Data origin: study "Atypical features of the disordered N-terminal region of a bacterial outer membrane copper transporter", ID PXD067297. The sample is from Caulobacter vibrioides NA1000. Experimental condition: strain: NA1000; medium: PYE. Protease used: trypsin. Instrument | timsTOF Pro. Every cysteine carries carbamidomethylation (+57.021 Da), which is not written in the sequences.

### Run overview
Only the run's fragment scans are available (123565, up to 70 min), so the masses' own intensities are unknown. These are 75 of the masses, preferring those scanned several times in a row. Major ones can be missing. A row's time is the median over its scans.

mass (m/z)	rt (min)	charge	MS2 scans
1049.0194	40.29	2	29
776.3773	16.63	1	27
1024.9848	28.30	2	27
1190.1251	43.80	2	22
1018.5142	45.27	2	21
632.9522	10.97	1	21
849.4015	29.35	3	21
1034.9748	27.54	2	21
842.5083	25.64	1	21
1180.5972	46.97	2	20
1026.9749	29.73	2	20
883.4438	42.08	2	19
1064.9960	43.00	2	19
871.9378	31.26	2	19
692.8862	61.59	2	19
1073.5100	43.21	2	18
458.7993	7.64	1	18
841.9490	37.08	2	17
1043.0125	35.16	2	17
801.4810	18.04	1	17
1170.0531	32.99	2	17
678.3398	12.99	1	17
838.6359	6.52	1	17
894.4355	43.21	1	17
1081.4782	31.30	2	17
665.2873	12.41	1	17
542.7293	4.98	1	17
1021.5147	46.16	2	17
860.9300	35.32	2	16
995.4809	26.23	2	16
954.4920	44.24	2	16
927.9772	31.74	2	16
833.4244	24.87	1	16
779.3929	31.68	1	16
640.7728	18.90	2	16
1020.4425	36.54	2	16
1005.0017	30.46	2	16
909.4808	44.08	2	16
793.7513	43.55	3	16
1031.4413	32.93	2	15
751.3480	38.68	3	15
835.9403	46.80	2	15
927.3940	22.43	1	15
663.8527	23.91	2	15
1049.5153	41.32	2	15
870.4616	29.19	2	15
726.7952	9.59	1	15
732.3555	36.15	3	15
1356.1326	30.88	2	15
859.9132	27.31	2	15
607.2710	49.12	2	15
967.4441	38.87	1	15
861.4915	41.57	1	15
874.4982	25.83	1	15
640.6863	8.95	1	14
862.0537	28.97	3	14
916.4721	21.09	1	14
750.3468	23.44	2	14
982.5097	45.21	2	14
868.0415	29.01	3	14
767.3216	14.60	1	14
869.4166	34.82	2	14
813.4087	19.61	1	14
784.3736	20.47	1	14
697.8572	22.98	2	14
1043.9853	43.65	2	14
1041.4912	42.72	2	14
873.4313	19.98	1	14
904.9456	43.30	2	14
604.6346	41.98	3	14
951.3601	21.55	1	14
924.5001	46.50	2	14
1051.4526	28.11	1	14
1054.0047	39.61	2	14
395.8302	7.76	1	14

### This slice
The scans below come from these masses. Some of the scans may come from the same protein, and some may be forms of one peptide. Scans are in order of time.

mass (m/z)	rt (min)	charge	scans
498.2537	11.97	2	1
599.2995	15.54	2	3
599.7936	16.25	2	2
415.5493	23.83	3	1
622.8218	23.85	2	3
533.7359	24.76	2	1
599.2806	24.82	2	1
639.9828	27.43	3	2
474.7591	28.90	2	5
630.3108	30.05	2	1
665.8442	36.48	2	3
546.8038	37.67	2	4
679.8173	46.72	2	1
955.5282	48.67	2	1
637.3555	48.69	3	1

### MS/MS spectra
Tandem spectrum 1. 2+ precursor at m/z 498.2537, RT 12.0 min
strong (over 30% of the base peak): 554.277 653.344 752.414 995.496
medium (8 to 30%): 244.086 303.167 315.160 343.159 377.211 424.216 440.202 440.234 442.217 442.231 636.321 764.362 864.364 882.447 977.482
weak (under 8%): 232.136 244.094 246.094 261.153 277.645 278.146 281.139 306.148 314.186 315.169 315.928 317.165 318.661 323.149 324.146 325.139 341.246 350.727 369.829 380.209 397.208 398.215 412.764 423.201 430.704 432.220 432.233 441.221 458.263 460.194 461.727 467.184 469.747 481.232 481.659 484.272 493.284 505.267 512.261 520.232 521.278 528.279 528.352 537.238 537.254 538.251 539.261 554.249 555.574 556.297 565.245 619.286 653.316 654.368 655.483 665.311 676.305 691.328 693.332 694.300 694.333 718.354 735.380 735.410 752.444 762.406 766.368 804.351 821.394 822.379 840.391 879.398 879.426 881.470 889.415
Peptide call: GGEVVNHAGR - 99%
From: Dihydroorotase (CCNA_00392, A0A0H3C5S1)
Explained peaks: {"y2": 232.136, "b3": 244.094, "y5++": 277.645, "a4": 315.169, "y6-NH3++": 318.661, "b4": 343.159, "b5-H2O": 424.216, "y8-H2O++": 432.233, "y4": 440.234, "b5": 442.231, "y9++": 469.747, "y5-NH3": 537.254, "y5": 554.277, "y6-NH3": 636.321, "y6": 653.344, "b7-NH3": 676.305, "b7": 693.332, "y7-NH3": 735.380, "y7": 752.414, "b8": 764.362, "b9-NH3": 804.351, "b9": 821.394, "y8": 881.470, "p": 995.496}

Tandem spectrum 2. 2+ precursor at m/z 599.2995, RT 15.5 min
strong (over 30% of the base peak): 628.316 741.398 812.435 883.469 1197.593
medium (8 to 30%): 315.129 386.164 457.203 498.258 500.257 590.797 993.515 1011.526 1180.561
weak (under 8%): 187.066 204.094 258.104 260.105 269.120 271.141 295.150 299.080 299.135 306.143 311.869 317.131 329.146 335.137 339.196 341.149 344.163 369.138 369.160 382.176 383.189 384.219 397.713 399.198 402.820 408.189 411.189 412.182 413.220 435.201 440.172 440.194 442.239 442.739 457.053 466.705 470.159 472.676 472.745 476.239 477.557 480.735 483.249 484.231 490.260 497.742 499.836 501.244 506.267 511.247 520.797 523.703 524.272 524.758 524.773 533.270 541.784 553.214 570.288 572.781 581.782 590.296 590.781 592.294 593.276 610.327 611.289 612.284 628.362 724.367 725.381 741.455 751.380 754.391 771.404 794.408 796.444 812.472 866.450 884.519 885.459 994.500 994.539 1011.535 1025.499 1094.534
Peptide call: DAQAALQSTHR - 99%
From: Dihydroorotase (CCNA_00392, A0A0H3C5S1)
Explained peaks: {"internal-AQA": 271.141, "y2-NH3": 295.150, "y5-NH3++": 306.143, "b3": 315.129, "b4-NH3": 369.138, "b4": 386.164, "y7-H2O++": 397.713, "y3": 413.220, "b5-NH3": 440.172, "y8++": 442.239, "b5": 457.203, "y4": 500.257, "y9++": 506.267, "y10-NH3++": 533.270, "y10++": 541.784, "b6": 570.288, "p-H2O++": 590.296, "p-NH3++": 590.797, "y5-NH3": 611.289, "y5": 628.316, "y6-NH3": 724.367, "y6": 741.398, "y7": 812.435, "y8-NH3": 866.450, "y8": 883.469, "y9-H2O": 993.515, "y9-NH3": 994.500, "y9": 1011.535, "p": 1197.593}

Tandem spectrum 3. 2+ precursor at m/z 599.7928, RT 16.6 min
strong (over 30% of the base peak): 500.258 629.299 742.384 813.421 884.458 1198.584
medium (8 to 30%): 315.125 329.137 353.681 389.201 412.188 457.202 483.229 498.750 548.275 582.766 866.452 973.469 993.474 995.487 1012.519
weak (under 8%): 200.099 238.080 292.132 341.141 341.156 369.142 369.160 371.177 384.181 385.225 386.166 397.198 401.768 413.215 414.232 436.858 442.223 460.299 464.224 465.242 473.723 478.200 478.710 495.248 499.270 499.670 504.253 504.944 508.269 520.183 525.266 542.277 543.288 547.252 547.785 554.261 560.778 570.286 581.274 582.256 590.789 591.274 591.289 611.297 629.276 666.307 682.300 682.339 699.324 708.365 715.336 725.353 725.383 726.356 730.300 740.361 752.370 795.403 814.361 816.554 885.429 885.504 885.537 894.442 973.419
Relative to scan 2, this peptide measures about 0.99 Da heavier. Shared peaks include that scan's b3, b4, b5, b6 and y4. Shifted by that mass: that scan's y5 to 629.299, y6 to 742.384, y7 to 813.421, y8 to 884.458, y9 to 1012.519.
Peptide call: DAQAALQ[Deamidated]STHR - 99%
From: Dihydroorotase (CCNA_00392, A0A0H3C5S1)
Explained peaks: {"b3": 315.125, "b4-NH3": 369.142, "b4": 386.166, "b5": 457.202, "y4-NH3": 483.229, "y4": 500.258, "y10++": 542.277, "b6": 570.286, "p-H2O++": 590.789, "p-NH3++": 591.274, "p-H2O++ M+1": 591.289, "y5-H2O": 611.297, "y5": 629.299, "b7-NH3": 682.300, "b7": 699.324, "y6-NH3": 725.353, "y6": 742.384, "y7-H2O": 795.403, "y7": 813.421, "y8-H2O": 866.452, "y8": 884.458, "y9-NH3": 995.487, "y9": 1012.519, "p": 1198.584}

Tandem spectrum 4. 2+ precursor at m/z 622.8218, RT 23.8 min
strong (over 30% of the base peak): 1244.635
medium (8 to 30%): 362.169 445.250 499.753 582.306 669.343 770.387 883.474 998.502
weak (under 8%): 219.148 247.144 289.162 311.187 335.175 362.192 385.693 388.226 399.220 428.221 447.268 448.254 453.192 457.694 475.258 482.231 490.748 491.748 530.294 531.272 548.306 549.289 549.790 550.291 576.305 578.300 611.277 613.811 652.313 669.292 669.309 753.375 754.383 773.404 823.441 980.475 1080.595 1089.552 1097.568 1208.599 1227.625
Peptide call: FVDLTSHGVNR - 99%
From: Dihydroorotase (CCNA_00392, A0A0H3C5S1)
Explained peaks: {"a2": 219.148, "b2": 247.144, "y2": 289.162, "y6++": 335.175, "b3": 362.169, "y7++": 385.693, "y3": 388.226, "y4-NH3": 428.221, "y4": 445.250, "b4": 475.258, "y9-H2O++": 490.748, "y9++": 499.753, "a5": 548.306, "y10++": 549.289, "b5": 576.305, "y5": 582.306, "p-H2O++": 613.811, "y6-NH3": 652.313, "y6": 669.343, "y7": 770.387, "y8": 883.474, "y9": 998.502, "y10": 1097.568, "p": 1244.635}

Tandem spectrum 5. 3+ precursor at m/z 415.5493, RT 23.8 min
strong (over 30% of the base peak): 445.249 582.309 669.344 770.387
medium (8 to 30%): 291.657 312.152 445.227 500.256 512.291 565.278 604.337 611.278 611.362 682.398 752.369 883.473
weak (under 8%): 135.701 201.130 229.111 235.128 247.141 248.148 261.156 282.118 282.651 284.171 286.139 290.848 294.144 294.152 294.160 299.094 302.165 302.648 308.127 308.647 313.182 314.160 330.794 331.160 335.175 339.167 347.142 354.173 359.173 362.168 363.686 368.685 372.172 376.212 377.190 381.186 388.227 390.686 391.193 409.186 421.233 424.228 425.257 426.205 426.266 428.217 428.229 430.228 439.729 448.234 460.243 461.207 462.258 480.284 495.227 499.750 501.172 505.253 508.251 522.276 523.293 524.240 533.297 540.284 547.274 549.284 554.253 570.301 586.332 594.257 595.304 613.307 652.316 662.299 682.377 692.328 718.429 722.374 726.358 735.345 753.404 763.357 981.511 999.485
Same neutral mass as scan 4, at another charge and at about the same time. Recurring here: that scan's y4, y5, y6, y6++, y7, y8, y9++ and y10++.
Peptide call: FVDLTSHGVNR - 99%
From: Dihydroorotase (CCNA_00392, A0A0H3C5S1)
Explained peaks: {"b2": 247.141, "internal-SHG": 282.118, "y5++": 291.657, "internal-HGV": 294.152, "y6++": 335.175, "b3": 362.168, "y7-NH3++": 377.190, "internal-SHGV": 381.186, "y3": 388.227, "y4-NH3": 428.229, "y4": 445.249, "y9++": 499.750, "y10-H2O++": 540.284, "y10++": 549.284, "y5-NH3": 565.278, "y5": 582.309, "y6-NH3": 652.316, "y6": 669.344, "y7-H2O": 752.369, "y7": 770.387, "y8": 883.473}

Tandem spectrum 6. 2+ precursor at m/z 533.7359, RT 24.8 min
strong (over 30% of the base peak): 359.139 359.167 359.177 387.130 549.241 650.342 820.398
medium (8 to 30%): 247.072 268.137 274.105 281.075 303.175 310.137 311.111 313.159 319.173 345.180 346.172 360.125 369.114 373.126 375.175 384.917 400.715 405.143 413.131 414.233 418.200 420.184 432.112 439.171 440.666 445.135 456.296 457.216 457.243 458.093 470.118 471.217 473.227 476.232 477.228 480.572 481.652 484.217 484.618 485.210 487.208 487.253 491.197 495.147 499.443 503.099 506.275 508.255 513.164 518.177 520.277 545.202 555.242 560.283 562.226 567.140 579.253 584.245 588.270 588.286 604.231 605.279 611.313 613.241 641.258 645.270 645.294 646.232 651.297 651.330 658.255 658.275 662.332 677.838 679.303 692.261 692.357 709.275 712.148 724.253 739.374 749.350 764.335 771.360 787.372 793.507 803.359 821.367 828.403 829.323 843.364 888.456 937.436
Peptide call: MDASIMDGAR - 99%
From: Isoaspartyl peptidase (CCNA_00612, A0A0H3C7D4)
Explained peaks: {"b2": 247.072, "y3": 303.175, "y7++": 375.175, "b4-H2O": 387.130, "b4": 405.143, "y4": 418.200, "y5": 549.241, "y6-NH3": 645.294, "y6": 662.332, "y7": 749.350, "y8-NH3": 803.359, "y8": 820.398}

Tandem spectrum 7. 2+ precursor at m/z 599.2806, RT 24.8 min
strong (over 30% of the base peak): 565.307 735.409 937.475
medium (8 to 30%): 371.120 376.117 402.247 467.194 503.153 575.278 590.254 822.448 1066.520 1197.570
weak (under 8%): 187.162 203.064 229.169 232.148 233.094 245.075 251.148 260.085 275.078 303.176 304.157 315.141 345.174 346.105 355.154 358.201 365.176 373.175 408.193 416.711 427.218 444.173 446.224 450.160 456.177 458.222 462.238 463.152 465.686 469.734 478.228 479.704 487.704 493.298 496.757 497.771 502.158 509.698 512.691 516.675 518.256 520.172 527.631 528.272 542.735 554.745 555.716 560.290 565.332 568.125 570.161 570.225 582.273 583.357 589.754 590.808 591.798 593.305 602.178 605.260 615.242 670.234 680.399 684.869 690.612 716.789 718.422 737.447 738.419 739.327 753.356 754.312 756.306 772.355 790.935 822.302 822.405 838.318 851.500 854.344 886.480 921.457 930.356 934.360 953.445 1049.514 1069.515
Peptide call: MEDSGLYVAGR - 99%
From: Isoaspartyl peptidase (CCNA_00612, A0A0H3C7D4)
Explained peaks: {"a2": 233.094, "y3": 303.176, "internal-DSGL": 373.175, "b3": 376.117, "y4": 402.247, "b4": 463.152, "b5-H2O": 502.158, "b5": 520.172, "y5": 565.307, "b6-H2O": 615.242, "y7": 735.409, "y8": 822.448, "y9": 937.475, "y10": 1066.520}

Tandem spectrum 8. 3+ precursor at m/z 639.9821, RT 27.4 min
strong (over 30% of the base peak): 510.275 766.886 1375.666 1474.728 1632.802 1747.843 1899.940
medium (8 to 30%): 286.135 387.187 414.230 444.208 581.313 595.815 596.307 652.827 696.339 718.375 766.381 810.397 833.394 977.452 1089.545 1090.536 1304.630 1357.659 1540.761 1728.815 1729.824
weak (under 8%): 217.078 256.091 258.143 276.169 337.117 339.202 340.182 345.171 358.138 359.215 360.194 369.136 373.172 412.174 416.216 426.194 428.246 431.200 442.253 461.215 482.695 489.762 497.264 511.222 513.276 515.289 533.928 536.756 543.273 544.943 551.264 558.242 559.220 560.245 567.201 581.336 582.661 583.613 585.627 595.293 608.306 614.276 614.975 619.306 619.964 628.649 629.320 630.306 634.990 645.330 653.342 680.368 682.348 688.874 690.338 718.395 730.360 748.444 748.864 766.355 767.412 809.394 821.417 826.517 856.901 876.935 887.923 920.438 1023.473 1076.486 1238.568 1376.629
Peptide call: GIDTGVADVIGSDHAPHTR - 99%
From: Dihydroorotase (CCNA_00392, A0A0H3C5S1)
Explained peaks: {"a3": 258.143, "y2": 276.169, "b3": 286.135, "internal-DTGV": 373.172, "b4": 387.187, "a5": 416.216, "b5-H2O": 426.194, "b5": 444.208, "y4": 510.275, "b6": 543.273, "y16+++": 544.943, "y5": 581.313, "b7-H2O": 596.307, "y12++": 652.827, "y6": 718.375, "y15++": 766.381, "b9-H2O": 810.397, "y7": 833.394, "y8": 920.438, "y9": 977.452, "y10": 1090.536, "y12": 1304.630, "y13-H2O": 1357.659, "y13": 1375.666, "y14": 1474.728, "y16": 1632.802, "y17-H2O": 1729.824, "y17": 1747.843}

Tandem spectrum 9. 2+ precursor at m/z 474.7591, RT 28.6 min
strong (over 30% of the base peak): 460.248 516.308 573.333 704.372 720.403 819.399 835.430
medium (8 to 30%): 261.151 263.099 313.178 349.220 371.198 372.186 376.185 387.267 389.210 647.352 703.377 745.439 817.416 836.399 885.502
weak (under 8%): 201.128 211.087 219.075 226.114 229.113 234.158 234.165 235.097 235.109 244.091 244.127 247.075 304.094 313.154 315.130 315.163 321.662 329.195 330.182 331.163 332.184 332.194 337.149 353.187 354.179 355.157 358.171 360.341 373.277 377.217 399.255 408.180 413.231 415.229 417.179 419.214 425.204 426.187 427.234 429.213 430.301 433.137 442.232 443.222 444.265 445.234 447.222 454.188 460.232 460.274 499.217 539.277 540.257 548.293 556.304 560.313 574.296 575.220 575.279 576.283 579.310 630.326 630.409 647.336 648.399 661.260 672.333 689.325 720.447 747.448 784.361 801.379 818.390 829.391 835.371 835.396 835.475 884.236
Peptide call: IDFLAQNK - 99%
From: Dihydroorotase (CCNA_00392, A0A0H3C5S1)
Explained peaks: {"internal-DF-CO": 235.109, "y2-NH3": 244.127, "y2": 261.151, "internal-DF": 263.099, "internal-FLA": 332.194, "b3-H2O": 358.171, "y3-NH3": 372.186, "b3": 376.185, "y3": 389.210, "y4-NH3": 443.222, "internal-DFLA": 447.222, "y4": 460.248, "y5-NH3": 556.304, "b5": 560.313, "y5": 573.333, "y6-NH3": 703.377, "y6": 720.403, "y7-H2O": 817.416, "y7-NH3": 818.390, "y7": 835.430}

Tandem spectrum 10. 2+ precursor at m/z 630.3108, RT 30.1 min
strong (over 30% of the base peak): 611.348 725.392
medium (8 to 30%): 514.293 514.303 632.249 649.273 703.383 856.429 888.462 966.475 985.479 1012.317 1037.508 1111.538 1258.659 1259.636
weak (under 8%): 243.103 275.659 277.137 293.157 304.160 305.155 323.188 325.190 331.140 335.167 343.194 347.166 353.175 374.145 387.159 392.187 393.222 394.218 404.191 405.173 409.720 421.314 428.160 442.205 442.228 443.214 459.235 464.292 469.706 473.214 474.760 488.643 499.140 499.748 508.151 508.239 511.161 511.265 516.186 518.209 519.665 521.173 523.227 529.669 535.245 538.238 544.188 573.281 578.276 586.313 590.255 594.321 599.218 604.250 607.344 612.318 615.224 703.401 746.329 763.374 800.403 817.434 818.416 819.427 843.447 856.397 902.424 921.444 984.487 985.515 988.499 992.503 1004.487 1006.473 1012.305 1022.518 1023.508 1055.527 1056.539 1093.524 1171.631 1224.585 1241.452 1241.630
Peptide call: GFAQMNPPIRE - 99%
From: Dihydroorotase (CCNA_00392, A0A0H3C5S1)
Explained peaks: {"y2": 304.160, "internal-AQM": 331.140, "internal-QMN": 374.145, "b4": 404.191, "b5-NH3": 518.209, "y5-NH3": 594.321, "y5": 611.348, "b6-NH3": 632.249, "b6": 649.273, "y6": 725.392, "b7": 746.329, "y7": 856.429, "y8-H2O": 966.475, "y8": 984.487, "y9-H2O": 1037.508, "y9": 1055.527, "y9 M+1": 1056.539}

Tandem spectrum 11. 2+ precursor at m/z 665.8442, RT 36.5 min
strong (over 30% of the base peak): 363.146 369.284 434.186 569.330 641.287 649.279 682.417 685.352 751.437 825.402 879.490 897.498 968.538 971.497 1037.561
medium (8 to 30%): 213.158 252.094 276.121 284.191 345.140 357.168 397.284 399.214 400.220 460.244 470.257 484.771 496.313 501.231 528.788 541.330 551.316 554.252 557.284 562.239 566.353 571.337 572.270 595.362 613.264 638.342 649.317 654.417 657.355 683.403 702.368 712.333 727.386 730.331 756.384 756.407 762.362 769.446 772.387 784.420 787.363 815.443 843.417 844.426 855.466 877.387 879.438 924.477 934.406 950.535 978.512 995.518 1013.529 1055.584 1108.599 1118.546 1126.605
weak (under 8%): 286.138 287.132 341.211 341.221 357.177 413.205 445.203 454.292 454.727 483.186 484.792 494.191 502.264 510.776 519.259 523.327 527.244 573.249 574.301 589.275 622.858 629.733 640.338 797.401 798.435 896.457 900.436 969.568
Peptide call: IVAIGDLSQASAGE - 99%
From: Dihydroorotase (CCNA_00392, A0A0H3C5S1)
Explained peaks: {"b2": 213.158, "y3": 276.121, "b3": 284.191, "internal-IGD": 286.138, "internal-SQA": 287.132, "y4-H2O": 345.140, "internal-AIGD": 357.177, "y4": 363.146, "a4": 369.284, "b4": 397.284, "internal-LSQA": 400.220, "y5": 434.186, "a6": 541.330, "b6-H2O": 551.316, "y6": 562.239, "b6": 569.330, "y7": 649.279, "a7": 654.417, "b7": 682.417, "b8-H2O": 751.437, "y8": 762.362, "b8": 769.446, "y9": 877.387, "b9-H2O": 879.490, "b9": 897.498, "y10": 934.406, "b10-H2O": 950.535, "b10": 968.538, "b11-H2O": 1037.561, "b11": 1055.584, "b12-H2O": 1108.599, "y12": 1118.546, "b12": 1126.605}

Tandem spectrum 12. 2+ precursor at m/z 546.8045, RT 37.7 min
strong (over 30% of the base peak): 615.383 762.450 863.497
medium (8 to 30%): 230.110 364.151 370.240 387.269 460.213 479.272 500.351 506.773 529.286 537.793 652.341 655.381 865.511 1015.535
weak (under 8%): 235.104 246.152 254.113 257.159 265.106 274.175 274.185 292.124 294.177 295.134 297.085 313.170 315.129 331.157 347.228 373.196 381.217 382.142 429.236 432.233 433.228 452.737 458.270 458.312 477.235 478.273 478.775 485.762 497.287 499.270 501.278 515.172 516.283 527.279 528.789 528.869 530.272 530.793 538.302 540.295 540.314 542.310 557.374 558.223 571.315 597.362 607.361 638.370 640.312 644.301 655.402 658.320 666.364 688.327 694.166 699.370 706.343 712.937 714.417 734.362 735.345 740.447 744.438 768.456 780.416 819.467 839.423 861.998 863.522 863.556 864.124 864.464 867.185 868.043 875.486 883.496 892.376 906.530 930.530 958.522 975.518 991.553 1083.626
Peptide call: TQTFDLIVR - 99%
From: Dihydroorotase (CCNA_00392, A0A0H3C5S1)
Explained peaks: {"b2": 230.110, "y2-NH3": 257.159, "y2": 274.185, "b3": 331.157, "internal-TFD": 364.151, "y3-NH3": 370.240, "y3": 387.269, "b4-H2O": 460.213, "internal-TFDL": 477.235, "y4": 500.351, "p-H2O++": 537.793, "p-NH3++": 538.302, "y5-H2O": 597.362, "y5": 615.383, "b6-H2O": 688.327, "b6": 706.343, "y6-H2O": 744.438, "y6": 762.450, "y7": 863.497, "y8": 991.553}

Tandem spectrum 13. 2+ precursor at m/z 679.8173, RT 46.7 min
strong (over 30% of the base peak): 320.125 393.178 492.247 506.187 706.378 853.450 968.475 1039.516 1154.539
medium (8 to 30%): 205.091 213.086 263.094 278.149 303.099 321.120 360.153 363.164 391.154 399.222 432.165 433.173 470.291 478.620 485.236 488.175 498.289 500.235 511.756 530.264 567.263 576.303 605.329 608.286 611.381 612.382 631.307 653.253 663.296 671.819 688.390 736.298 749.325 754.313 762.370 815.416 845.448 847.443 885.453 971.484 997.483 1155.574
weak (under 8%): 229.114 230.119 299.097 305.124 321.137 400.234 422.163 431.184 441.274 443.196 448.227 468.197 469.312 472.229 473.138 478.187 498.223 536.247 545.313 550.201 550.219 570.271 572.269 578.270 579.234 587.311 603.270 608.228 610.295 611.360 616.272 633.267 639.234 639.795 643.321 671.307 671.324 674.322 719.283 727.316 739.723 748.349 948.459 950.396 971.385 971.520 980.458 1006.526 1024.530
Peptide call: GFDADFTIVDMK - 99%
From: Dihydroorotase (CCNA_00392, A0A0H3C5S1)
Explained peaks: {"y2": 278.149, "b3": 320.125, "a4": 363.164, "b4": 391.154, "y3": 393.178, "b5-H2O": 488.175, "y4": 492.247, "b5": 506.187, "y9-NH3++": 511.756, "y5-H2O": 587.311, "y5": 605.329, "b6": 653.253, "p-NH3++": 671.307, "y6": 706.378, "b7-H2O": 736.298, "b7": 754.313, "y7": 853.450, "b9-H2O": 948.459, "y8": 968.475, "y9": 1039.516, "y10": 1154.539}

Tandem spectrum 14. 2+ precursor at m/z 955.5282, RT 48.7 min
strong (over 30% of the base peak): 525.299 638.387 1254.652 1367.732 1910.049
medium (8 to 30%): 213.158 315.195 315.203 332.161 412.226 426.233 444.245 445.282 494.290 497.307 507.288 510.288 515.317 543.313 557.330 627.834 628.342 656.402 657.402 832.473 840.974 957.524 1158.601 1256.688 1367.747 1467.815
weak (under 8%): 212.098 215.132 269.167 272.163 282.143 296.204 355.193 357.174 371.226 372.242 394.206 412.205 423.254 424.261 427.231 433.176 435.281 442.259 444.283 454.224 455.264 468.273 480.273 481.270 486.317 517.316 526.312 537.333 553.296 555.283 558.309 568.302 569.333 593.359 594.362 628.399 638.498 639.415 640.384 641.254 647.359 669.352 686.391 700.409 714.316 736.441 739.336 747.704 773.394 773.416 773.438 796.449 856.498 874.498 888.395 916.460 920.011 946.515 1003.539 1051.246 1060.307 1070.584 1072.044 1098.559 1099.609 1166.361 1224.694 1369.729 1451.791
Peptide call: ATGLTVLPGVIDSQVHFR - 99%
From: Dihydroorotase (CCNA_00392, A0A0H3C5S1)
Explained peaks: {"internal-TGL": 272.163, "b5-H2O": 426.233, "b5": 444.245, "a6": 515.317, "b6-H2O": 525.299, "b6": 543.313, "y4": 558.309, "y11++": 627.834, "a7": 628.399, "b7-H2O": 638.387, "b7": 656.402, "y5-NH3": 669.352, "y6": 773.416, "y15-NH3++": 832.473, "y15++": 840.974, "y17++": 920.011, "p-H2O++": 946.515, "b13": 1224.694, "y11": 1254.652, "y12": 1367.747, "b15": 1451.791, "p": 1910.049}

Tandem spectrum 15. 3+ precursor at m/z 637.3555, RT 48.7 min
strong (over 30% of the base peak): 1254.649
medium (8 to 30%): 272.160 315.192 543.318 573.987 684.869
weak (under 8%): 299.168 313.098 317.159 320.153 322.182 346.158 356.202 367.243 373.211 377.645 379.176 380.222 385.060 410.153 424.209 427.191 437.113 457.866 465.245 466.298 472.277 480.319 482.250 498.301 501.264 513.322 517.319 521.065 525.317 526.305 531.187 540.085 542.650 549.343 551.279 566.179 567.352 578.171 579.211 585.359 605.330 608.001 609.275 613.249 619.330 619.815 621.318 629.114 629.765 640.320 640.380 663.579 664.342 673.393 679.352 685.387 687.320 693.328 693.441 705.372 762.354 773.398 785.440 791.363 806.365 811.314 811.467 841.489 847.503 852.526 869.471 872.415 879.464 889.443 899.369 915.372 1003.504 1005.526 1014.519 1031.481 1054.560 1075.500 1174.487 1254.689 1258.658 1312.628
Peptide call: unknown

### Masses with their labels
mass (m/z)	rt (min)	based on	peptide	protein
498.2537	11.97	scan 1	GGEVVNHAGR	Dihydroorotase (A0A0H3C5S1)
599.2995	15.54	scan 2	DAQAALQSTHR	Dihydroorotase (A0A0H3C5S1)
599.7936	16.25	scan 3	DAQAALQ[Deamidated]STHR	Dihydroorotase (A0A0H3C5S1)
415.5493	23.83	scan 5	FVDLTSHGVNR	Dihydroorotase (A0A0H3C5S1)
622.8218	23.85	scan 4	FVDLTSHGVNR	Dihydroorotase (A0A0H3C5S1)
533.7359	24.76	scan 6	MDASIMDGAR	Isoaspartyl peptidase (A0A0H3C7D4)
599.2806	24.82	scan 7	MEDSGLYVAGR	Isoaspartyl peptidase (A0A0H3C7D4)
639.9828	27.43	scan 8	GIDTGVADVIGSDHAPHTR	Dihydroorotase (A0A0H3C5S1)
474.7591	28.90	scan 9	IDFLAQNK	Dihydroorotase (A0A0H3C5S1)
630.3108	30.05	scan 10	GFAQMNPPIRE	Dihydroorotase (A0A0H3C5S1)
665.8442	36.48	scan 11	IVAIGDLSQASAGE	Dihydroorotase (A0A0H3C5S1)
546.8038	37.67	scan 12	TQTFDLIVR	Dihydroorotase (A0A0H3C5S1)
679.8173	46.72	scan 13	GFDADFTIVDMK	Dihydroorotase (A0A0H3C5S1)
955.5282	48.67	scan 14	ATGLTVLPGVIDSQVHFR	Dihydroorotase (A0A0H3C5S1)
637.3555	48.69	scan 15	unknown	-

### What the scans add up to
- Scans 1, 2, 3, 4, 5, 8, 9, 10, 11, 12, 13 and 14: 10 peptides of Dihydroorotase (CCNA_00392, A0A0H3C5S1). These scans cover residues 2-20, 32-45, 49-66, 208-218, 241-248, 273-283, 293-311, 349-359 and 372-383 of its 444 residues.
- Scans 6 and 7: 2 peptides of Isoaspartyl peptidase (CCNA_00612, A0A0H3C7D4). These scans cover residues 57-67 and 79-88 of its 294 residues.